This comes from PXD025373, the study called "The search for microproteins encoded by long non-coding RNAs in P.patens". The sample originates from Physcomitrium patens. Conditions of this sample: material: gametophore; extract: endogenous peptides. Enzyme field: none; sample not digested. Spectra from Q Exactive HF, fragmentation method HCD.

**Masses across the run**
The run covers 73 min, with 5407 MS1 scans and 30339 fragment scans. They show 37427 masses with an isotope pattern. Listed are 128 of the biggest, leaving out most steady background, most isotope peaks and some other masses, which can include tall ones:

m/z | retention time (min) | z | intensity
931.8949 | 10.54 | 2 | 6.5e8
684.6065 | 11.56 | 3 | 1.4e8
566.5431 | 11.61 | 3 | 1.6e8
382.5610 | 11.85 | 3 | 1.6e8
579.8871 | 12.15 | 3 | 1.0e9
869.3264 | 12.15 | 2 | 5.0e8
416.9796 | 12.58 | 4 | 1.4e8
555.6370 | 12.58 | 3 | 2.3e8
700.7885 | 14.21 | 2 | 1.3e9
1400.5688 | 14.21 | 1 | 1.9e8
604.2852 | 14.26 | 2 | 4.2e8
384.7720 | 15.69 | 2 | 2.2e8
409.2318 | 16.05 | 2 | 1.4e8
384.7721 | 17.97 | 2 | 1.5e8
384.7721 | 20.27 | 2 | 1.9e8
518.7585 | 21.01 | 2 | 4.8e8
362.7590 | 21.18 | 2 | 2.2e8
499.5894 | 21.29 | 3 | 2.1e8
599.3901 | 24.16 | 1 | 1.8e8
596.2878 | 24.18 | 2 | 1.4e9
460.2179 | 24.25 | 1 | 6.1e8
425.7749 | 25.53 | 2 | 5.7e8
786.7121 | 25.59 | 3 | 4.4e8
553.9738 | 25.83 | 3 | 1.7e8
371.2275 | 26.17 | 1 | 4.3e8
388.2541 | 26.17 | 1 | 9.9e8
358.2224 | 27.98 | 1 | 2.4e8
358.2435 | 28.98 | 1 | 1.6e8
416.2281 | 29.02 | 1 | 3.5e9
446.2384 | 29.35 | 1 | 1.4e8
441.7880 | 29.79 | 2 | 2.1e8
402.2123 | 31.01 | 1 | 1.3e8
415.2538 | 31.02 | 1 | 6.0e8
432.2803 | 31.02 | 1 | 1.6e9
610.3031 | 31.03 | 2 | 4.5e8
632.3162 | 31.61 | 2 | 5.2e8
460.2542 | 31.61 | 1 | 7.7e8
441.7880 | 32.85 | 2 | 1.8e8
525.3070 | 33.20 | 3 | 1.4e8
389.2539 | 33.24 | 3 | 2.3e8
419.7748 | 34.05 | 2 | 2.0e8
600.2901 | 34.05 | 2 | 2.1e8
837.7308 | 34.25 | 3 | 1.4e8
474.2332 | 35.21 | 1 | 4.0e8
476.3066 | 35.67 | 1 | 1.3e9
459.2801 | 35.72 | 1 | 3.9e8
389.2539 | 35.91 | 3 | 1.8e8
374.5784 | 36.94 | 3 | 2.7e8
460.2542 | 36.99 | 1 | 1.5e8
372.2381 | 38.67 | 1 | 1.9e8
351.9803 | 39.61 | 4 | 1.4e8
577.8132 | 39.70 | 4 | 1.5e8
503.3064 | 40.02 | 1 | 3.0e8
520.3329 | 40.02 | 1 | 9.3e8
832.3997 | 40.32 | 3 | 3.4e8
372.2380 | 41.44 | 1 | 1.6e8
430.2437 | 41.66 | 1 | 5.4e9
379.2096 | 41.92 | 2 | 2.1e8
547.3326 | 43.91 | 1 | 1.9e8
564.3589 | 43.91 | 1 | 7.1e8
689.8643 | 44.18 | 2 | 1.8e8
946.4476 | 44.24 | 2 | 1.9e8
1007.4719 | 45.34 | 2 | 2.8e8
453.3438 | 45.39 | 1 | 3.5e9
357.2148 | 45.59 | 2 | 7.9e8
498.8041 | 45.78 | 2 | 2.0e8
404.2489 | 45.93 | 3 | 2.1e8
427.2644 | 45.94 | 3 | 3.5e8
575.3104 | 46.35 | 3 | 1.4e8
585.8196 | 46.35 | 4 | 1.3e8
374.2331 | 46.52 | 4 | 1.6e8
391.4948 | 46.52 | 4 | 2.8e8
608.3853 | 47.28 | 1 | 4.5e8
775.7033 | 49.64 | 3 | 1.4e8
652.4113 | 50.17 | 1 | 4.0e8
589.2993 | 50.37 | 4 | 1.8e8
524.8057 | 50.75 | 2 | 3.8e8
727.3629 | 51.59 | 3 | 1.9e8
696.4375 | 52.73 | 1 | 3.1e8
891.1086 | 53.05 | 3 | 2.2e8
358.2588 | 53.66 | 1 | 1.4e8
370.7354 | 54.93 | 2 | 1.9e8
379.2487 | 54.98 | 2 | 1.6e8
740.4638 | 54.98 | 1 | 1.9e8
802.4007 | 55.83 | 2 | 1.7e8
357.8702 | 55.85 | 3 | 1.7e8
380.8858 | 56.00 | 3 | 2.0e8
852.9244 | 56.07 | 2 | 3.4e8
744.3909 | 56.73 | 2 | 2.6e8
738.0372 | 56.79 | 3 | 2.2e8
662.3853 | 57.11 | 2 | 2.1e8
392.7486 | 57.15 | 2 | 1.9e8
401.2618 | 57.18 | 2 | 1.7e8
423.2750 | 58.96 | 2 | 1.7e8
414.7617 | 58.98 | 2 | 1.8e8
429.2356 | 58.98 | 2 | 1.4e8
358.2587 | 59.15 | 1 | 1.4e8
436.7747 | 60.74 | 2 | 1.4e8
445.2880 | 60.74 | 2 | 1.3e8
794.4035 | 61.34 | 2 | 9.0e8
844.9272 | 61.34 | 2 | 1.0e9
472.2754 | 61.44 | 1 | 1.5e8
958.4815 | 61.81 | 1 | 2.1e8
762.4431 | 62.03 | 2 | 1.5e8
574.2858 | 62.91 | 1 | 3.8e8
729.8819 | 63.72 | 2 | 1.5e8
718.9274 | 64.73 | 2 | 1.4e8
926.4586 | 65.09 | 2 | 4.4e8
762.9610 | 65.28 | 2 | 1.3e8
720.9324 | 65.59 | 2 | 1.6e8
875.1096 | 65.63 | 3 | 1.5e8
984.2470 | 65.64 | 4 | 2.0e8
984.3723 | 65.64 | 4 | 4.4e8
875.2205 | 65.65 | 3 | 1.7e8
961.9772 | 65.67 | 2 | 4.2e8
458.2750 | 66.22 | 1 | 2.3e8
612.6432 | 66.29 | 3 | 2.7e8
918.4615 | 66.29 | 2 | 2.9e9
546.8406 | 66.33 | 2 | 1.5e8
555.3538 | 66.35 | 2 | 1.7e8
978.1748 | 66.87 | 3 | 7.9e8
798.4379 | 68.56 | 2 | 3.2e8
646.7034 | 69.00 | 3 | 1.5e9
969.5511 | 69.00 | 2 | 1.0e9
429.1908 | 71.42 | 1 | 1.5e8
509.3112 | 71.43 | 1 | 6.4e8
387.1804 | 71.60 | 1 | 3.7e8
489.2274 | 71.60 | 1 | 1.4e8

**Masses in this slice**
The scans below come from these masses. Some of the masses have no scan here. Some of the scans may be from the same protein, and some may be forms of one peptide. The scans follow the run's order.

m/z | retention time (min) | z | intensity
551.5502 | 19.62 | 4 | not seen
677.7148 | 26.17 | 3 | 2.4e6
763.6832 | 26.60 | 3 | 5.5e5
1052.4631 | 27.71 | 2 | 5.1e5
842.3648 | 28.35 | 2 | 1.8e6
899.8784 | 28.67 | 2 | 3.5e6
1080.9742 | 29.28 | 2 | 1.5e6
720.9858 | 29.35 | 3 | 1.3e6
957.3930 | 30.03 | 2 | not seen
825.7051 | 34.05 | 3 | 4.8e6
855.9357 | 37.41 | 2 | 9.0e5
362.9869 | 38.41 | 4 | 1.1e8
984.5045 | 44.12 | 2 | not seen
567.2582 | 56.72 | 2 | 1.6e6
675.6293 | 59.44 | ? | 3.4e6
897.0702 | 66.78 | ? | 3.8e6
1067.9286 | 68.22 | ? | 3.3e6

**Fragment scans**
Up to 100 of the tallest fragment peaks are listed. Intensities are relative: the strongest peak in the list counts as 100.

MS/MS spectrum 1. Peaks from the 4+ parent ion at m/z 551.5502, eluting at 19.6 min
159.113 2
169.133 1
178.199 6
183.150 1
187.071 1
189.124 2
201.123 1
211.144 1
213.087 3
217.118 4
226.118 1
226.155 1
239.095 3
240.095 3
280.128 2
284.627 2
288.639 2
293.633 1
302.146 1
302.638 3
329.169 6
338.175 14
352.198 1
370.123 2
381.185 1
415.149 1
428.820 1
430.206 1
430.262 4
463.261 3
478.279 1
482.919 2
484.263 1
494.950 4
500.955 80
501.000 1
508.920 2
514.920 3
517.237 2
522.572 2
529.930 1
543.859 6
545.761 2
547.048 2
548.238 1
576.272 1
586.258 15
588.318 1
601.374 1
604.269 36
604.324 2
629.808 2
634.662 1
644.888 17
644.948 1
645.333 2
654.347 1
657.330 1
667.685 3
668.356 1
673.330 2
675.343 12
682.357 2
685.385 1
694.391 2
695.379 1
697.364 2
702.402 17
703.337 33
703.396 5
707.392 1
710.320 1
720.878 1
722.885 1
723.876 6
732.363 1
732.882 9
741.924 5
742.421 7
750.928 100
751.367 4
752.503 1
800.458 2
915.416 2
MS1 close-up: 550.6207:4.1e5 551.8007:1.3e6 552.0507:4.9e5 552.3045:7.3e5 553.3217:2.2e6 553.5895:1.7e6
Ions assigned: 543.86 y9 2+; 601.37 y10 2+ +D; 644.89 y11 2+ +S; 430.26 y11 3+; 702.40 y12 2+ +D; 750.93 y13 2+ +P; 500.96 y13 3+; 800.46 y14 2+ +V; 517.24 b5; 604.27 b6 +S; 302.64 b6 2+; 703.34 b7 +V; 915.42 b9 +PD; 667.69 b18 3+; 741.92 y13-H2O 2+; 742.42 y13-NH3 2+; 586.26 b6-H2O; 293.63 b6-H2O 2+; 576.27 a6; 675.34 a7; 547.05 precursor-H2O 4+; 187.07 internal DA; 213.09 internal PD; 415.15 internal PDSD; 430.21 internal SRDA
First choice: SSRDASVPDSDKTKRLRTAL (90%)

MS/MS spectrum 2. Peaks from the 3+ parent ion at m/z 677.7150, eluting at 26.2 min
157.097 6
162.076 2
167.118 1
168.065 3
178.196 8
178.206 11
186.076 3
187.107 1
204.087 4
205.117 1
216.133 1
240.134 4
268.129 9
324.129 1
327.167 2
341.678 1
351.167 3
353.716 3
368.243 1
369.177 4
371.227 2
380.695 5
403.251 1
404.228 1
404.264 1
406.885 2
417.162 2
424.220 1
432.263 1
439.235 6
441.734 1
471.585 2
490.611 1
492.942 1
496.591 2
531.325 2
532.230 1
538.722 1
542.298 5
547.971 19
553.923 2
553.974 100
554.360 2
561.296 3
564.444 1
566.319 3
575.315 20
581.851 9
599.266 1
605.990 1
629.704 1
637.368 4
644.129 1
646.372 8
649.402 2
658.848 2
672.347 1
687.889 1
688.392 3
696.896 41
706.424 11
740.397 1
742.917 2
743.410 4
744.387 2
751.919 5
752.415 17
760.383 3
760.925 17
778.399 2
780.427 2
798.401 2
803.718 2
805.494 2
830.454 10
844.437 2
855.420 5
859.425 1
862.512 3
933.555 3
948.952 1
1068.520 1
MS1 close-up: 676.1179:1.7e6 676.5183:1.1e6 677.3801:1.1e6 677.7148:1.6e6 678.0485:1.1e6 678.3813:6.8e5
Ions assigned: none
First choice: unidentified

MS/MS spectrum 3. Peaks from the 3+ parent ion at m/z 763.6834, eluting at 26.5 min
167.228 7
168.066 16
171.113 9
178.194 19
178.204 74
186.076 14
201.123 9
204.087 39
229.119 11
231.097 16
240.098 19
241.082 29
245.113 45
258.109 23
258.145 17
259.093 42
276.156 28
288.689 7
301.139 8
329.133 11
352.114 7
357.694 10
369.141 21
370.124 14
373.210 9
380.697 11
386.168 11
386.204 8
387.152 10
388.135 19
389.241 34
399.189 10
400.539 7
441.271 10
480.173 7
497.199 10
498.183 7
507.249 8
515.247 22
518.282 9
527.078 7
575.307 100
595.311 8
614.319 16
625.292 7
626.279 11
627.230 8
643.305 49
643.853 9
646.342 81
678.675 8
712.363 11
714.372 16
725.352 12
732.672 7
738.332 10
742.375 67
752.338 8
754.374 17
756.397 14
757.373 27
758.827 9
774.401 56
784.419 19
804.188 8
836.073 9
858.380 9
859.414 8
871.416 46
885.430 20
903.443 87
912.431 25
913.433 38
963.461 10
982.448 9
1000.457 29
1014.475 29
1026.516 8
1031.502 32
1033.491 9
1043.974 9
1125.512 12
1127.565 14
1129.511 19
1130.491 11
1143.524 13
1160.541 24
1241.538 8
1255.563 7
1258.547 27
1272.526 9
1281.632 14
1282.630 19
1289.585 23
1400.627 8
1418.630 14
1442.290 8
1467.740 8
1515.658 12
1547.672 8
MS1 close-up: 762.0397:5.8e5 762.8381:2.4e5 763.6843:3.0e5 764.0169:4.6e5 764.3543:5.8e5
Ions assigned: 276.16 y2 +EK; 389.24 y3 +I; 518.28 y4 +E; 575.31 y5 +G; 646.34 y6 +A; 774.40 y7 +Q; 903.44 y8 +E; 1031.50 y9 +Q; 1160.54 y10 +E; 1289.59 y11 +E; 1418.63 y12 +E; 1547.67 y13 +E; 386.20 b4; 515.25 b5 +E; 643.31 b6 +Q; 742.38 b7 +V; 871.42 b8 +E; 1000.46 b9 +E; 1129.51 b10 +E; 1258.55 b11 +E; 1515.66 b13 +QE; 258.15 y2-H2O; 756.40 y7-H2O; 757.37 y7-NH3; 885.43 y8-H2O; 1014.48 y9-NH3; 507.25 y9-H2O 2+; 1143.52 y10-NH3; 1400.63 y12-H2O; 625.29 b6-H2O; 626.28 b6-NH3; 725.35 b7-NH3; 982.45 b9-H2O; 201.12 internal VE-CO; 229.12 internal VE; 231.10 internal EE-CO; 240.10 internal EQ-H2O; 241.08 internal EE-H2O; 258.11 internal EQ; 259.09 internal EE; 369.14 internal EEQ-H2O; 370.12 internal EEE-H2O; 386.17 internal QEQ; 387.15 internal EEQ; 388.14 internal EEE
First choice: GAKEEQVEEEEQEQAGEIEK (99%)

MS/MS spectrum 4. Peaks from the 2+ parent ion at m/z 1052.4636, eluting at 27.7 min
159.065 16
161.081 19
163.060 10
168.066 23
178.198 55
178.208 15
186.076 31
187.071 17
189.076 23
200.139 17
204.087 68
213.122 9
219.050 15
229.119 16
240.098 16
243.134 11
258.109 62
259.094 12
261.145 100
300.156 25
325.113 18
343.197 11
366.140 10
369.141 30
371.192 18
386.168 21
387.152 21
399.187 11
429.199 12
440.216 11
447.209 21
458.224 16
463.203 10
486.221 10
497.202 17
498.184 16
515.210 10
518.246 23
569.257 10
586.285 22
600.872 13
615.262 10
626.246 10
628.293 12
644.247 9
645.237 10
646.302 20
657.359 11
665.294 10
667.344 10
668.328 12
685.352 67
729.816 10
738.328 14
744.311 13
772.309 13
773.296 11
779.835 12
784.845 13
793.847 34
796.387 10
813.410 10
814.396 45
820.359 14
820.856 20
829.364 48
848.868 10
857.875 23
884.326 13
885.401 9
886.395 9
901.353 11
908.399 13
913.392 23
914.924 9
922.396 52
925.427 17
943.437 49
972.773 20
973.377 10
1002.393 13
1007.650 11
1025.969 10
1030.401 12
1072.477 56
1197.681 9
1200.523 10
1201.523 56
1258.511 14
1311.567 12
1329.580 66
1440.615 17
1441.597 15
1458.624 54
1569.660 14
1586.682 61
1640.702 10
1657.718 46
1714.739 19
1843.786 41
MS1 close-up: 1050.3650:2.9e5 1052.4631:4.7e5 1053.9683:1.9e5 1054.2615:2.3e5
Ions assigned: 261.15 y2 +IE; 447.21 y4 +GE; 518.25 y5 +A; 646.30 y6 +Q; 200.14 b2 +AK; 458.22 b4 +EE; 586.29 b5 +Q; 685.35 b6 +V; 814.40 b7 +E; 943.44 b8 +E; 1072.48 b9 +E; 1201.52 b10 +E; 1329.58 b11 +Q; 665.29 b11 2+; 1458.62 b12 +E; 729.82 b12 2+; 1586.68 b13 +Q; 793.85 b13 2+; 1657.72 b14 +A; 829.36 b14 2+; 1714.74 b15 +G; 857.88 b15 2+; 1843.79 b16 +E; 922.40 b16 2+; 243.13 y2-H2O; 429.20 y4-H2O; 628.29 y6-H2O; 885.40 y8-H2O; 440.22 b4-H2O; 569.26 b5-NH3; 667.34 b6-H2O; 668.33 b6-NH3; 796.39 b7-H2O; 925.43 b8-H2O; 1311.57 b11-H2O; 1440.62 b12-H2O; 1441.60 b12-NH3; 1569.66 b13-NH3; 784.85 b13-H2O 2+; 1640.70 b14-NH3; 820.36 b14-H2O 2+; 820.86 b14-NH3 2+; 848.87 b15-H2O 2+; 913.39 b16-H2O 2+; 657.36 a6; 187.07 internal GE; 229.12 internal VE; 240.10 internal EQ-H2O; 258.11 internal EQ; 259.09 internal EE; 300.16 internal GEI; 369.14 internal EEQ-H2O; 371.19 internal AGEI; 386.17 internal QEQ; 387.15 internal EEQ; 486.22 internal EEQV; 515.21 internal EQEQ
First choice: AKEEQVEEEEQEQAGEIE (99%)

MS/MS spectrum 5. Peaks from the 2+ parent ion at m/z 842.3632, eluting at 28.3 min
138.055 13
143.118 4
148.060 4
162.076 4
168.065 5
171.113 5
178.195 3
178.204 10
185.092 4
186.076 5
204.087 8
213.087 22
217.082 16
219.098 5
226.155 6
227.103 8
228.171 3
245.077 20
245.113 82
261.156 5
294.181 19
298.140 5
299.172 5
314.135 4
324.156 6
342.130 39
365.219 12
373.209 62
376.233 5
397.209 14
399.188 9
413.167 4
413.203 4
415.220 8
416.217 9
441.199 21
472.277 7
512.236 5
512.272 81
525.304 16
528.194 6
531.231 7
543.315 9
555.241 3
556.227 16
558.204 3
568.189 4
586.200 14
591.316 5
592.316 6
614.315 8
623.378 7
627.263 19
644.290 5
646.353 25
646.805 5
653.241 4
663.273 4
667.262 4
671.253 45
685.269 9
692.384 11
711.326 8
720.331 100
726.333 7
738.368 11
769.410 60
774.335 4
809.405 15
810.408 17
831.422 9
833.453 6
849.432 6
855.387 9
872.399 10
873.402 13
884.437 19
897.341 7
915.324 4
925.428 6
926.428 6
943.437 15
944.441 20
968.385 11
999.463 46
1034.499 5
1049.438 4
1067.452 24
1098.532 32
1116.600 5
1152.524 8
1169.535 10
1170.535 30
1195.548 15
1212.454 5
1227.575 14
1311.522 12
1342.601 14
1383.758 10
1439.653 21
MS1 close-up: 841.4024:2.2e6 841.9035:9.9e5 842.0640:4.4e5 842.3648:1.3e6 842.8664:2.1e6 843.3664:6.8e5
Ions assigned: 148.06 y1 +E; 245.11 y2 +P; 373.21 y3 +K; 472.28 y4 +V; 543.32 y5 +A; 769.41 y7 +PE; 884.44 y8 +D; 999.46 y9 +D; 1098.53 y10 +V; 1227.58 y11 +E; 1342.60 y12 +D; 1439.65 y13 +P; 720.33 y13 2+; 245.08 b2 +DE; 342.13 b3 +P; 586.20 b5 +DE; 685.27 b6 +V; 915.32 b8 +DD; 1212.45 b11 +PEA; 1311.52 b12 +V; 227.10 y2-H2O; 525.30 y5-H2O; 711.33 y13-H2O 2+; 568.19 b5-H2O; 667.26 b6-H2O; 217.08 a2; 314.14 a3; 558.20 a5; 143.12 internal AV-CO; 171.11 internal AV; 185.09 internal PD-CO; 213.09 internal PD; 226.16 internal KP; 228.17 internal VK; 298.14 internal PEA; 397.21 internal PEAV; 413.17 internal DPEA; 441.20 internal PDEV; 556.23 internal PDEVD; 671.25 internal PDEVDD
First choice: DEPDEVDDPEAVKPE (99%)

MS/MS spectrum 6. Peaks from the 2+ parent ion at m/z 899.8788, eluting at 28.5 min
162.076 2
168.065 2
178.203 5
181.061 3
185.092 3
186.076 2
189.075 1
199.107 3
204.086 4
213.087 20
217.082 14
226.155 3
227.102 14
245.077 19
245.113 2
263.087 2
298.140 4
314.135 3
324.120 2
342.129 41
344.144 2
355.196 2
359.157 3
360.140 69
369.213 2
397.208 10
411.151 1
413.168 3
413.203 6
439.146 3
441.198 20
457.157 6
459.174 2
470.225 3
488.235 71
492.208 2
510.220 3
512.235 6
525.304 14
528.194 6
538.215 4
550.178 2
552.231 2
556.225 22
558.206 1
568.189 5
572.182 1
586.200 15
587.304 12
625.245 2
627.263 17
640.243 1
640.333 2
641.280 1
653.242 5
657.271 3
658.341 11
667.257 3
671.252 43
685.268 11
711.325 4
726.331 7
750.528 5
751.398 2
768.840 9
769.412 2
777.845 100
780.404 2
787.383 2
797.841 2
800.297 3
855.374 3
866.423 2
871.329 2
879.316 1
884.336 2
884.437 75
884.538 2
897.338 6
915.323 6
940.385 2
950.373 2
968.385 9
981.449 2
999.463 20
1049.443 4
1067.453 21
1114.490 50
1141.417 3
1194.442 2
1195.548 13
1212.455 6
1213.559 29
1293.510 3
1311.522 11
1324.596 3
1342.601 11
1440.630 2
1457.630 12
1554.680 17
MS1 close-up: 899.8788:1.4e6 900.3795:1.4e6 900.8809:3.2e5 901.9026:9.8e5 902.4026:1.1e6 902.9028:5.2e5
Compared with scan 5, this peptide measures about 115.03 Da heavier. The peaks in common include that scan's b2, b3, b5, b6, b8, b11 and b12. Moved by the same mass: scan 5's y1 to 263.09 (y2 here), y2 to 360.14 (y3 here), y3 to 488.24 (y4 here), y4 to 587.30 (y5 here), y5 to 658.34 (y6 here).
Ions assigned: 263.09 y2 +ED; 360.14 y3 +P; 488.24 y4 +K; 587.30 y5 +V; 658.34 y6 +A; 787.38 y7 +E; 884.44 y8 +P; 999.46 y9 +D; 1114.49 y10 +D; 1213.56 y11 +V; 1342.60 y12 +E; 1457.63 y13 +D; 1554.68 y14 +P; 777.85 y14 2+; 245.08 b2 +DE; 342.13 b3 +P; 457.16 b4 +D; 586.20 b5 +E; 685.27 b6 +V; 800.30 b7 +D; 915.32 b8 +D; 1141.42 b10 +PE; 1212.46 b11 +A; 1311.52 b12 +V; 768.84 b14 2+ +KP; 470.23 y4-H2O; 640.33 y6-H2O; 866.42 y8-H2O; 981.45 y9-H2O; 1195.55 y11-H2O; 1324.60 y12-H2O; 324.12 b3-H2O; 439.15 b4-H2O; 568.19 b5-H2O; 667.26 b6-H2O; 1194.44 b11-H2O; 1293.51 b12-H2O; 217.08 a2; 314.14 a3; 558.21 a5; 657.27 a6; 185.09 internal PD-CO; 199.11 internal EP-CO; 213.09 internal PD; 226.16 internal KP; 227.10 internal EP; 298.14 internal PEA; 344.14 internal DEV; 355.20 internal KPE; 397.21 internal PEAV; 413.17 internal DPEA; 441.20 internal PDEV; 459.17 internal DEVD; 525.30 internal PEAVK; 556.23 internal PDEVD; 671.25 internal PDEVDD
First choice: DEPDEVDDPEAVKPED (99%)

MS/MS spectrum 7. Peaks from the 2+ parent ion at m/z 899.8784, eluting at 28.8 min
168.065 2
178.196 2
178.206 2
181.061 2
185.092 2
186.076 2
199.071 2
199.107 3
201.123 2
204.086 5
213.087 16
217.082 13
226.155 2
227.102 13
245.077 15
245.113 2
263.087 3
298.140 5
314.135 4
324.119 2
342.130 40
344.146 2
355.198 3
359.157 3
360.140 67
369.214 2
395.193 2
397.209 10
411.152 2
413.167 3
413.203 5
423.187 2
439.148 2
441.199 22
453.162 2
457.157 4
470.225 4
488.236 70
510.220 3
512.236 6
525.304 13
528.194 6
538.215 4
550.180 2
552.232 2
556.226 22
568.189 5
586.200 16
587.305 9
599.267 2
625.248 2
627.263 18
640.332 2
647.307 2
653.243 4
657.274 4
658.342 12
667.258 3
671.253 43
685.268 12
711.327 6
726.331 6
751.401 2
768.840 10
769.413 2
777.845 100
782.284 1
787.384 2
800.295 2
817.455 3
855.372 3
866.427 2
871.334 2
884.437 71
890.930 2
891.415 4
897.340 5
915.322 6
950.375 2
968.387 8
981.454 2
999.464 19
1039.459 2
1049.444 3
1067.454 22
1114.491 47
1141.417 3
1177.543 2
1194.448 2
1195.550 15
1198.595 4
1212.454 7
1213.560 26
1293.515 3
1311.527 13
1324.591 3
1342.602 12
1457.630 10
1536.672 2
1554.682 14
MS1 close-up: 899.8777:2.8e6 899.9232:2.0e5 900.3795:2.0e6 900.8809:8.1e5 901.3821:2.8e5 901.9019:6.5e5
The same precursor as scan 6 and at about the same time. Shared peaks include scan 6's y8, y9, y10, y11, y12, y13, y14 and y14 2+.
Ions assigned: 263.09 y2 +ED; 360.14 y3 +P; 488.24 y4 +K; 587.31 y5 +V; 658.34 y6 +A; 787.38 y7 +E; 884.44 y8 +P; 999.46 y9 +D; 1114.49 y10 +D; 1213.56 y11 +V; 1342.60 y12 +E; 1457.63 y13 +D; 1554.68 y14 +P; 777.85 y14 2+; 245.08 b2 +DE; 342.13 b3 +P; 457.16 b4 +D; 586.20 b5 +E; 685.27 b6 +V; 800.30 b7 +D; 915.32 b8 +D; 1141.42 b10 +PE; 1212.45 b11 +A; 1311.53 b12 +V; 1536.67 b14 +KP; 768.84 b14 2+; 470.23 y4-H2O; 640.33 y6-H2O; 866.43 y8-H2O; 981.45 y9-H2O; 1195.55 y11-H2O; 1324.59 y12-H2O; 324.12 b3-H2O; 439.15 b4-H2O; 568.19 b5-H2O; 667.26 b6-H2O; 782.28 b7-H2O; 1194.45 b11-H2O; 1293.52 b12-H2O; 217.08 a2; 314.14 a3; 657.27 a6; 185.09 internal PD-CO; 199.11 internal EP-CO; 213.09 internal PD; 226.16 internal KP; 227.10 internal EP; 298.14 internal PEA; 344.15 internal DEV; 355.20 internal KPE; 397.21 internal PEAV; 413.17 internal DPEA; 441.20 internal PDEV; 525.30 internal PEAVK; 556.23 internal PDEVD; 671.25 internal PDEVDD
First choice: DEPDEVDDPEAVKPED (99%)

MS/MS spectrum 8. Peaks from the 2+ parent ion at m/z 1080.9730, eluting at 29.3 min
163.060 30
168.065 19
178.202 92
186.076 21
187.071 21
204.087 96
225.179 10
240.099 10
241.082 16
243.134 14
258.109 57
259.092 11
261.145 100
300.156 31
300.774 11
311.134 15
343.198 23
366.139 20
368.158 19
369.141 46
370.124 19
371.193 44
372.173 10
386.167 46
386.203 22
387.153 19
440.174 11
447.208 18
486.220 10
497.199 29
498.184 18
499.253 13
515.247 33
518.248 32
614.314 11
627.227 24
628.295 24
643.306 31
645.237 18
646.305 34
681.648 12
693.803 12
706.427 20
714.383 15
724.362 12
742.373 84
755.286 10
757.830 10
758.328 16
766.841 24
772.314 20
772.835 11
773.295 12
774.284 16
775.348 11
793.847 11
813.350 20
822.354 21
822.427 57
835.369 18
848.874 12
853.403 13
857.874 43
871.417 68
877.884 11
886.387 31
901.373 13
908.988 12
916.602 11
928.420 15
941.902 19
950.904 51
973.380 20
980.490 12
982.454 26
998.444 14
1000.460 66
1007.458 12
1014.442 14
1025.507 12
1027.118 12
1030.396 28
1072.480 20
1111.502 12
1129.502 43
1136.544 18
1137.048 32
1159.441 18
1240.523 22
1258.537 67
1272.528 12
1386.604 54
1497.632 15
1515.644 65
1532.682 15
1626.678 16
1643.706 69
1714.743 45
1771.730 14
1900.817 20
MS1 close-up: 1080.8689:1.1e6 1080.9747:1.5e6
Relative to scan 4, this peptide measures about 57.02 Da heavier. Recurring here: that scan's y2, y4, y5 and y6. Shifted by that mass: scan 4's b4 to 515.25 (b5 here), b5 to 643.31 (b6 here), b6 to 742.37 (b7 here), b7 to 871.42 (b8 here), b8 to 1000.46 (b9 here).
Ions assigned: 261.15 y2 +IE; 447.21 y4 +GE; 518.25 y5 +A; 646.31 y6 +Q; 775.35 y7 +E; 386.20 b4; 515.25 b5 +E; 643.31 b6 +Q; 742.37 b7 +V; 871.42 b8 +E; 1000.46 b9 +E; 1129.50 b10 +E; 1258.54 b11 +E; 1386.60 b12 +Q; 693.80 b12 2+; 1515.64 b13 +E; 758.33 b13 2+; 1643.71 b14 +Q; 822.35 b14 2+; 1714.74 b15 +A; 857.87 b15 2+; 886.39 b16 2+ +G; 1900.82 b17 +E; 950.90 b17 2+; 1007.46 b18 2+ +I; 243.13 y2-H2O; 372.17 y3-H2O; 628.30 y6-H2O; 1014.44 y9-H2O; 1272.53 y11-H2O; 724.36 b7-H2O; 853.40 b8-H2O; 982.45 b9-H2O; 1111.50 b10-H2O; 1240.52 b11-H2O; 1497.63 b13-H2O; 1626.68 b14-NH3; 813.35 b14-H2O 2+; 848.87 b15-H2O 2+; 941.90 b17-H2O 2+; 998.44 b18-H2O 2+; 714.38 a7; 187.07 internal GE; 240.10 internal EQ-H2O; 241.08 internal EE-H2O; 258.11 internal EQ; 259.09 internal EE; 300.16 internal GEI; 368.16 internal QEQ-H2O; 369.14 internal EEQ-H2O; 371.19 internal AGEI; 386.17 internal QEQ; 387.15 internal EEQ; 486.22 internal EEQV
First choice: GAKEEQVEEEEQEQAGEIE (98%)

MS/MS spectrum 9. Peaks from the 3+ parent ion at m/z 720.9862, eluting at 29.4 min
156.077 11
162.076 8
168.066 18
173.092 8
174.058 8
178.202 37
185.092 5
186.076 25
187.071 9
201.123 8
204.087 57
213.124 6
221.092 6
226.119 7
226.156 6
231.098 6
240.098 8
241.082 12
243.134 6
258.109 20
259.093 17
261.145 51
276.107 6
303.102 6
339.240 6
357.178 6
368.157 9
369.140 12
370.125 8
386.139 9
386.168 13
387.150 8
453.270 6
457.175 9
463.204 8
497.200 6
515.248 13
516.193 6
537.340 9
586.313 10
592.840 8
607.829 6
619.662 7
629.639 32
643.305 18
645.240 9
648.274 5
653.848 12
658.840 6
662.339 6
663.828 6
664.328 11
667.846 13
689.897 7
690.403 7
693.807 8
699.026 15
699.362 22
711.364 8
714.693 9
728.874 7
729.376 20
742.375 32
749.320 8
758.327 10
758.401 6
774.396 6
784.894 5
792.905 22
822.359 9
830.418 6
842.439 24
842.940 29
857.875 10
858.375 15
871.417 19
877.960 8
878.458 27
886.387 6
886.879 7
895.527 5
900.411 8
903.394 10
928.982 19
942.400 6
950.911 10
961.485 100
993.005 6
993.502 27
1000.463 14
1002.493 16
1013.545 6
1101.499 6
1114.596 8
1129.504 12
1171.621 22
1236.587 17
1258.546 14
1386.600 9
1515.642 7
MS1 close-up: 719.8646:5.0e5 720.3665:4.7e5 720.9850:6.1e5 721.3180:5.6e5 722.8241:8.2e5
Same neutral mass as scan 8, in a different charge state and at about the same time. Shared peaks include scan 8's b12 2+, b13, b13 2+, b14 2+, b15 2+, b16 2+, b17 2+ and y2.
Ions assigned: 261.15 y2 +IE; 515.25 b5; 643.31 b6 +Q; 742.38 b7 +V; 871.42 b8 +E; 1000.46 b9 +E; 1129.50 b10 +E; 1258.55 b11 +E; 1386.60 b12 +Q; 693.81 b12 2+; 1515.64 b13 +E; 758.33 b13 2+; 822.36 b14 2+ +Q; 857.88 b15 2+ +A; 886.39 b16 2+ +G; 950.91 b17 2+ +E; 243.13 y2-H2O; 185.09 b4-NH3 2+; 749.32 b13-H2O 2+; 942.40 b17-NH3 2+; 240.10 internal AGE-H2O; 258.11 internal AGE; 357.18 internal EQV; 368.16 internal QEQ-H2O; 369.14 internal EEQ-H2O; 386.17 internal QEQ; 387.15 internal EEQ; 516.19 internal EEEQ; 858.38 b15 2+ iso1
First choice: GAKEEQVEEEEQEQAGEIE (99%)

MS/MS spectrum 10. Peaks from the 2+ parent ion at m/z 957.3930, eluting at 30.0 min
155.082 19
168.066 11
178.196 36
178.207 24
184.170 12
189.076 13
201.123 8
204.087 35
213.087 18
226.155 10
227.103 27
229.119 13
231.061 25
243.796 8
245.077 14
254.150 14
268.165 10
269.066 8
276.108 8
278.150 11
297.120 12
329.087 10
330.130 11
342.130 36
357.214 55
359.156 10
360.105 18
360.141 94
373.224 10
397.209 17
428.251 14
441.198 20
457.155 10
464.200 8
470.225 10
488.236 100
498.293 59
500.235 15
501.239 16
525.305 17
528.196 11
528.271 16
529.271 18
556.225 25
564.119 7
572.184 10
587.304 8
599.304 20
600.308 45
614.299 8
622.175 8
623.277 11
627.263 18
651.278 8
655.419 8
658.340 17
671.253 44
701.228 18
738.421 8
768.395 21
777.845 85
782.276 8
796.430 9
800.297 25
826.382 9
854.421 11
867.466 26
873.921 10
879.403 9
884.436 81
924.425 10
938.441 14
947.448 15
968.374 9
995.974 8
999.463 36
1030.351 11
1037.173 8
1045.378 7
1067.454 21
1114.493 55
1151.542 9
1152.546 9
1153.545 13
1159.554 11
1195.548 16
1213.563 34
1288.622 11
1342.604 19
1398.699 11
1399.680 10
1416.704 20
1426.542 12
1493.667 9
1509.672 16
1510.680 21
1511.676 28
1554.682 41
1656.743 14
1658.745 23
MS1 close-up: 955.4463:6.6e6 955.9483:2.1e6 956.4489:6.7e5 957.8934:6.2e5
Relative to scan 6, this peptide measures about 115.03 Da heavier. The peaks in common include scan 6's y6, y8, y9, y10, y11, y12, y14 and y14 2+. Shifted by that mass: scan 6's b2 to 360.11 (b3 here), b3 to 457.16 (b4 here), b4 to 572.18 (b5 here), b5 to 701.23 (b6 here), b6 to 800.30 (b7 here).
Ions assigned: 360.14 y3 +PED; 488.24 y4 +K; 587.30 y5 +V; 658.34 y6 +A; 884.44 y8 +PE; 999.46 y9 +D; 500.24 y9 2+; 1114.49 y10 +D; 1213.56 y11 +V; 1342.60 y12 +E; 1554.68 y14 +PD; 777.85 y14 2+; 231.06 b2 +DD; 360.11 b3 +E; 457.16 b4 +P; 572.18 b5 +D; 701.23 b6 +E; 800.30 b7 +V; 1030.35 b9 +DD; 1426.54 b13; 245.08 y2-H2O; 342.13 y3-H2O; 470.23 y4-H2O; 1195.55 y11-H2O; 201.12 internal EV-CO; 213.09 internal PD; 226.16 internal KP; 227.10 internal EP; 229.12 internal EV; 330.13 internal VDD; 397.21 internal PEAV; 428.25 internal EAVK; 441.20 internal PDEV; 525.31 internal PEAVK; 556.23 internal PDEVD; 671.25 internal PDEVDD
First choice: DDEPDEVDDPEAVKPED (99%)

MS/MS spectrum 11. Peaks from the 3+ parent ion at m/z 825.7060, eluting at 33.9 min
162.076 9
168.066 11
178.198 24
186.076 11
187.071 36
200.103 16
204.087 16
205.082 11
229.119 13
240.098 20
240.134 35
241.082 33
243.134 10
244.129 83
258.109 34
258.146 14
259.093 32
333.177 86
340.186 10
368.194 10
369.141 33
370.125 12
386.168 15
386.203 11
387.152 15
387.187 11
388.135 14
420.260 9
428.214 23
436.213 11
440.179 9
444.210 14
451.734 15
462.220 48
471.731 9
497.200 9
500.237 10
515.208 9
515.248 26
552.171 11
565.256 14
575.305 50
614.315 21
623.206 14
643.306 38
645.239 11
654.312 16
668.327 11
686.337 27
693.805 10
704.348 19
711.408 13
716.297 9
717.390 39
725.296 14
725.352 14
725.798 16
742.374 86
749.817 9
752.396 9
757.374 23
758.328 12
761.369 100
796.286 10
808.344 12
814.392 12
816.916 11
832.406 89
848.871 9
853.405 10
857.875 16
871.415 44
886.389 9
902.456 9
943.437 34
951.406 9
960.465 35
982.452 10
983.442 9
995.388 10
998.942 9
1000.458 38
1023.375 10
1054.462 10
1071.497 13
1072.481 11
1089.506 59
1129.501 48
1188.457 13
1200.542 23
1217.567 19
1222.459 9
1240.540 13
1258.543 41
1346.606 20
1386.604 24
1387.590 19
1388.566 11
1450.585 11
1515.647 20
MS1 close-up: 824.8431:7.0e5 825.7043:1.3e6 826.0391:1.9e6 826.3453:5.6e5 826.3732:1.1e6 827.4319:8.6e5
Against scan 3, this peptide measures about 186.07 Da heavier. Recurring here: scan 3's b5, b6, b7, b8, b9, b10, b11 and b13. Moved by the same mass: scan 3's y2 to 462.22 (y4 here), y3 to 575.31 (y5 here), y4 to 704.35 (y6 here), y5 to 761.37 (y7 here), y6 to 832.41 (y8 here).
Ions assigned: 205.08 y2 +EG; 333.18 y3 +K; 462.22 y4 +E; 575.31 y5 +I; 704.35 y6 +E; 761.37 y7 +G; 832.41 y8 +A; 960.47 y9 +Q; 1089.51 y10 +E; 1217.57 y11 +Q; 1346.61 y12 +E; 386.20 b4; 515.25 b5 +E; 643.31 b6 +Q; 742.37 b7 +V; 871.42 b8 +E; 436.21 b8 2+; 1000.46 b9 +E; 1129.50 b10 +E; 565.26 b10 2+; 1258.54 b11 +E; 1386.60 b12 +Q; 693.81 b12 2+; 1515.65 b13 +E; 758.33 b13 2+; 857.88 b15 2+ +QA; 886.39 b16 2+ +G; 1200.54 b21 2+; 187.07 y2-H2O; 444.21 y4-H2O; 686.34 y6-H2O; 814.39 y8-H2O; 943.44 y9-NH3; 471.73 y9-H2O 2+; 1071.50 y10-H2O; 1072.48 y10-NH3; 240.13 b3-NH3; 368.19 b4-H2O; 725.35 b7-NH3; 853.41 b8-H2O; 982.45 b9-H2O; 983.44 b9-NH3; 1240.54 b11-H2O; 749.82 b13-NH3 2+; 848.87 b15-H2O 2+; 998.94 b18-NH3 2+; 200.10 internal QA; 229.12 internal VE; 240.10 internal EQ-H2O; 241.08 internal EE-H2O; 243.13 internal EI; 258.11 internal EQ; 258.15 internal KE; 259.09 internal EE; 369.14 internal EEQ-H2O; 370.13 internal EEE-H2O; 386.17 internal QEQ; 387.15 internal EEQ; 387.19 internal KEE; 388.14 internal EEE; 515.21 internal EQEQ
First choice: GAKEEQVEEEEQEQAGEIEKEG (99%)

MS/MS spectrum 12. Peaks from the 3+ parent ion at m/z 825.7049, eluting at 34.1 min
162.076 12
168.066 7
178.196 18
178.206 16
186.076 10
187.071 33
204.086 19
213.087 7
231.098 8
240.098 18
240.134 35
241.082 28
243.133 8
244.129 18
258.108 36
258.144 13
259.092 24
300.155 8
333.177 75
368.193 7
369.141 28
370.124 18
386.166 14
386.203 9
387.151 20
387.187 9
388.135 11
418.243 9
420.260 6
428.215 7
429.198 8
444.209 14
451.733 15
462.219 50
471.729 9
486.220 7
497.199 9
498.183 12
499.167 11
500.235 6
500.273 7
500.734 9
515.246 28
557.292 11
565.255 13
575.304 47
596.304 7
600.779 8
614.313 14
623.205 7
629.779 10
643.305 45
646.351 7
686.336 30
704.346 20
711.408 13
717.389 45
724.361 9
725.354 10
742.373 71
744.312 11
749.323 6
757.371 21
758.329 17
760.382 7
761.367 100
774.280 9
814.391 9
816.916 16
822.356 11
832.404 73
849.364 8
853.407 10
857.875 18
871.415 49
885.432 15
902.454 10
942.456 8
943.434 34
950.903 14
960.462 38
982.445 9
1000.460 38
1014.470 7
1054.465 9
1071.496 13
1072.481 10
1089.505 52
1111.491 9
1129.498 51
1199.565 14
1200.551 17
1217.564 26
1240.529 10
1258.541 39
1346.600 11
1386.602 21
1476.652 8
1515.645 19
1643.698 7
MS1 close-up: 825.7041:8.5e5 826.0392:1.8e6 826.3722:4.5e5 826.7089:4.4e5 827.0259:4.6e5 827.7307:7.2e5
Same precursor as scan 11 and at about the same time. Shared peaks include scan 11's y5, y6, y7, y8, y9, y10, y11 and y12.
Ions assigned: 333.18 y3 +KEG; 462.22 y4 +E; 575.30 y5 +I; 704.35 y6 +E; 761.37 y7 +G; 832.40 y8 +A; 960.46 y9 +Q; 1089.51 y10 +E; 1217.56 y11 +Q; 1346.60 y12 +E; 386.20 b4; 515.25 b5 +E; 643.31 b6 +Q; 742.37 b7 +V; 871.42 b8 +E; 1000.46 b9 +E; 500.73 b9 2+; 1129.50 b10 +E; 565.26 b10 2+; 1258.54 b11 +E; 629.78 b11 2+; 1386.60 b12 +Q; 1515.65 b13 +E; 758.33 b13 2+; 1643.70 b14 +Q; 822.36 b14 2+; 857.88 b15 2+ +A; 950.90 b17 2+ +GE; 187.07 y2-H2O; 444.21 y4-H2O; 557.29 y5-H2O; 686.34 y6-H2O; 814.39 y8-H2O; 942.46 y9-H2O; 943.43 y9-NH3; 471.73 y9-H2O 2+; 1071.50 y10-H2O; 1072.48 y10-NH3; 240.13 b3-NH3; 368.19 b4-H2O; 724.36 b7-H2O; 853.41 b8-H2O; 982.45 b9-H2O; 1111.49 b10-H2O; 1240.53 b11-H2O; 749.32 b13-H2O 2+; 849.36 b15-NH3 2+; 231.10 internal EE-CO; 240.10 internal EQ-H2O; 241.08 internal EE-H2O; 243.13 internal EI; 258.11 internal EQ; 258.14 internal KE; 259.09 internal EE; 300.16 internal GEI; 369.14 internal EEQ-H2O; 370.12 internal EEE-H2O; 386.17 internal QEQ; 387.15 internal EEQ; 387.19 internal KEE; 388.14 internal EEE; 429.20 internal GEIE; 486.22 internal EEQV; 500.27 internal EIEK
First choice: GAKEEQVEEEEQEQAGEIEKEG (99%)

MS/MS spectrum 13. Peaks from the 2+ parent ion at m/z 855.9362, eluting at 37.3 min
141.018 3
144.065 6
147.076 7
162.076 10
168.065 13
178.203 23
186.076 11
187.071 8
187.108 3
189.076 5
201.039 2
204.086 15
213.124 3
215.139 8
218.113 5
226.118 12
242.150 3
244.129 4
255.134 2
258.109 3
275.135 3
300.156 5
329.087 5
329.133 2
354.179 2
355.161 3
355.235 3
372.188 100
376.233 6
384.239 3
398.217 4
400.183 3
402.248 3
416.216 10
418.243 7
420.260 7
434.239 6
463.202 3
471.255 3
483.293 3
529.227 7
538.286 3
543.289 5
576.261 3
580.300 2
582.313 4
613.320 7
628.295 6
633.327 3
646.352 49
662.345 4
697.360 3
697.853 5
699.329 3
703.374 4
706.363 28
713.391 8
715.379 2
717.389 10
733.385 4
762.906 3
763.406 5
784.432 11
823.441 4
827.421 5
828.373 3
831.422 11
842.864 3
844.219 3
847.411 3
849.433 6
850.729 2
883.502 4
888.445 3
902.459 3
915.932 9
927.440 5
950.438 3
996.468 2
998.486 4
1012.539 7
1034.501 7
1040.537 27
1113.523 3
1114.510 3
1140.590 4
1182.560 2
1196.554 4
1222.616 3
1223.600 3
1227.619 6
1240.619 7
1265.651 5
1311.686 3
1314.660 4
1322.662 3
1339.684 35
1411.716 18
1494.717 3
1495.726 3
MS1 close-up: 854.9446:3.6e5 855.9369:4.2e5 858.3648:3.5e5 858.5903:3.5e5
Ions assigned: 147.08 y1 +Q; 218.11 y2 +A; 275.14 y3 +G; 372.19 y4 +P; 471.26 y5 +V; 713.39 y7 +KN; 784.43 y8 +A; 883.50 y9 +V; 1012.54 y10 +E; 1140.59 y11 +Q; 1227.62 y12 +S; 1314.66 y13 +S; 1411.72 y14 +P; 706.36 y14 2+; 762.91 y15 2+ +L; 187.07 b2 +DA; 300.16 b3 +L; 699.33 b7; 828.37 b8 +E; 927.44 b9 +V; 998.49 b10 +A; 1240.62 b12 +KN; 1339.68 b13 +V; 258.11 y3-NH3; 354.18 y4-H2O; 355.16 y4-NH3; 697.36 y14-H2O 2+; 697.85 y14-NH3 2+; 1222.62 b12-H2O; 1223.60 b12-NH3; 1322.66 b13-NH3; 1311.69 a13; 226.12 internal PGA; 400.18 internal PSSQ; 529.23 internal PSSQE; 628.30 internal PSSQEV; 763.41 y15 2+ iso1
First choice: DALPSSQEVAKNVPGAQ (99%)

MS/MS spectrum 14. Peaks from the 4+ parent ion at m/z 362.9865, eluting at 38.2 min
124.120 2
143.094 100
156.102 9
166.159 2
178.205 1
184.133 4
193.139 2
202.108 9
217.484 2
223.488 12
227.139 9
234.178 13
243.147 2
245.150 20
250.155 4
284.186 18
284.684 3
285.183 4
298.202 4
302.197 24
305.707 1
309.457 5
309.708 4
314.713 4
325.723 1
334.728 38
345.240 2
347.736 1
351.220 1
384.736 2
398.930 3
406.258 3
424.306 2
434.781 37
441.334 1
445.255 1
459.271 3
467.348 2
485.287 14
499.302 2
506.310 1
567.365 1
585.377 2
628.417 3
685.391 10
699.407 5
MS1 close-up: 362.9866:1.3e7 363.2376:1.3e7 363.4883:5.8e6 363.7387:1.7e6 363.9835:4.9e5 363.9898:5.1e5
Ions assigned: none
First choice: not identified

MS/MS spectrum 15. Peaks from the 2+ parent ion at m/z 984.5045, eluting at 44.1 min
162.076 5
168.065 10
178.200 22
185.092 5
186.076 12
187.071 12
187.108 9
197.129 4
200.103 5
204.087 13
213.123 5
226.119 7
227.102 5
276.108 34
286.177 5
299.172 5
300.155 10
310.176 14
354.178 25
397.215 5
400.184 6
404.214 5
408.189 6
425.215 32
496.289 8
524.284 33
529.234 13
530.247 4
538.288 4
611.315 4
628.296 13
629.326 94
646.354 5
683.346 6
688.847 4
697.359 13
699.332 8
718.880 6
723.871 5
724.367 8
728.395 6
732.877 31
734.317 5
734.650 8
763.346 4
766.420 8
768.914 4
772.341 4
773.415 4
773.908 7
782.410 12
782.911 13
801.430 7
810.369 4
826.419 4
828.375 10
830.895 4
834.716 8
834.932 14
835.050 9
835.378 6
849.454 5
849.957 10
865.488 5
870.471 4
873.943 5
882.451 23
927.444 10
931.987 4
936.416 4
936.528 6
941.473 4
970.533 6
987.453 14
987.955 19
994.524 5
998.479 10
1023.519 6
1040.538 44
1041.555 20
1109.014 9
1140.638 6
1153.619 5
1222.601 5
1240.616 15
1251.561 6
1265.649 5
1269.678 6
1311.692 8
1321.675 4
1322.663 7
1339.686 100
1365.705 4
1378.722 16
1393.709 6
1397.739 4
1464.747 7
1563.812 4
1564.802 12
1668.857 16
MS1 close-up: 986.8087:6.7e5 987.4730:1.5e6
Against scan 13, the neutral mass is about 257.14 Da heavier. Recurring here: that scan's b2, b3, b7, b8, b9, b10, b12 and b13. Shifted by that mass: scan 13's y1 to 404.21 (y4 here), y4 to 629.33 (y7 here), y5 to 728.40 (y8 here), y7 to 970.53 (y10 here), y9 to 1140.64 (y12 here).
Ions assigned: 404.21 y4; 629.33 y7 +PGA; 728.40 y8 +V; 970.53 y10 +KN; 1140.64 y12 +VA; 1269.68 y13 +E; 1397.74 y14 +Q; 1668.86 y17 +PSS; 834.93 y17 2+; 187.07 b2 +DA; 300.16 b3 +L; 699.33 b7; 828.38 b8 +E; 927.44 b9 +V; 998.48 b10 +A; 1240.62 b12 +KN; 1339.69 b13 +V; 718.88 b14 2+ +P; 1564.80 b16 +GA; 882.45 b18 2+ +QA; 931.99 b19 2+ +V; 187.11 y2-H2O; 611.32 y7-H2O; 826.42 y17-NH3 2+; 810.37 b8-H2O; 1222.60 b12-H2O; 1321.68 b13-H2O; 1322.66 b13-NH3; 873.94 b18-NH3 2+; 1311.69 a13; 185.09 internal PS; 197.13 internal VP; 200.10 internal AQ; 226.12 internal PGA; 299.17 internal QAV; 354.18 internal PGAQ; 400.18 internal PSSQ; 425.22 internal PGAQA; 524.28 internal PGAQAV; 628.30 internal PSSQEV
First choice: DALPSSQEVAKNVPGAQAVS (99%)

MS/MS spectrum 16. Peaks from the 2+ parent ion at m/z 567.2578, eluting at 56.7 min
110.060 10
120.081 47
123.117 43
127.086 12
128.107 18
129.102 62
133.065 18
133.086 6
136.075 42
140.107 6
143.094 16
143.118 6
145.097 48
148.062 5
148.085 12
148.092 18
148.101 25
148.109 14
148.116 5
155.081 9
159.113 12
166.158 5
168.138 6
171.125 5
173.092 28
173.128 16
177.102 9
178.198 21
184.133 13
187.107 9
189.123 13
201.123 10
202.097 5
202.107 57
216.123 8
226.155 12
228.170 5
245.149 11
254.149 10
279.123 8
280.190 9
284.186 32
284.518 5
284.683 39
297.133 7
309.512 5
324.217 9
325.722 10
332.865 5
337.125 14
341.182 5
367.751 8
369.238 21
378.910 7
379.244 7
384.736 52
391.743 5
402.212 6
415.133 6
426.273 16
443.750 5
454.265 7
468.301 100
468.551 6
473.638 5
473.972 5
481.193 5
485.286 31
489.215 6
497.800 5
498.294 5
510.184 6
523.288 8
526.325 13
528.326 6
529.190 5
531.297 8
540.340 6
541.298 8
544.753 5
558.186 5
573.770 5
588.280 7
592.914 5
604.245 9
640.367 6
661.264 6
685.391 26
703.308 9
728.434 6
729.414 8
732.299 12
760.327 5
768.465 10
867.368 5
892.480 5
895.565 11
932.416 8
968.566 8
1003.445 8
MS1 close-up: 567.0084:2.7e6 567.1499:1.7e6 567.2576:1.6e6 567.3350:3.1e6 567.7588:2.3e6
Ions assigned: none
First choice: not identified

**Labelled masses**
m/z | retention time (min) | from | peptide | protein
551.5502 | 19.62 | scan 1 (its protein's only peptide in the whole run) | SSRDASVPDSDKTKRLRTAL | RCC1-like domain-containing protein (A0A2K1KUM5) (rests on one peptide)
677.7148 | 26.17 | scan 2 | unassigned | -
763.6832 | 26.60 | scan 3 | GAKEEQVEEEEQEQAGEIEK | Calnexin (A0A2K1KUN5)
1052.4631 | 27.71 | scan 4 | AKEEQVEEEEQEQAGEIE | Calnexin (A0A2K1KUN5)
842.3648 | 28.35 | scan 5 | DEPDEVDDPEAVKPE | Calnexin (A0A2K1KUN5)
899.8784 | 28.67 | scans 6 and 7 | DEPDEVDDPEAVKPED | Calnexin (A0A2K1KUN5)
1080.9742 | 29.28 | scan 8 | GAKEEQVEEEEQEQAGEIE | Calnexin (A0A2K1KUN5)
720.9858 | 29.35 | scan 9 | GAKEEQVEEEEQEQAGEIE | Calnexin (A0A2K1KUN5)
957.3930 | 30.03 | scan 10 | DDEPDEVDDPEAVKPED | Calnexin (A0A2K1KUN5)
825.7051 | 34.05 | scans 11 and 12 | GAKEEQVEEEEQEQAGEIEKEG | Calnexin (A0A2K1KUN5)
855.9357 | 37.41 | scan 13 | DALPSSQEVAKNVPGAQ | threonine synthase (A0A2K1IUD0)
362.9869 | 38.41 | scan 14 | unassigned | -
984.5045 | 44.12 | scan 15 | DALPSSQEVAKNVPGAQAVS | threonine synthase (A0A2K1IUD0)
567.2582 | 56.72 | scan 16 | unassigned | -
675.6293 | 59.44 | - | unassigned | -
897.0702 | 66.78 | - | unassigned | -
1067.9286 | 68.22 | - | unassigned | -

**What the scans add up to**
- Scans 3, 4, 5, 6, 7, 8, 9, 10, 11 and 12: 7 peptides of Calnexin (LOC112279926, A0A2K1KUN5). These scans cover residues 273-289 and 517-538 of its 549 residues.
- Scans 13 and 15: 2 peptides of threonine synthase (LOC112273623, A0A2K1IUD0). These scans cover residues 66-85 of its 574 residues.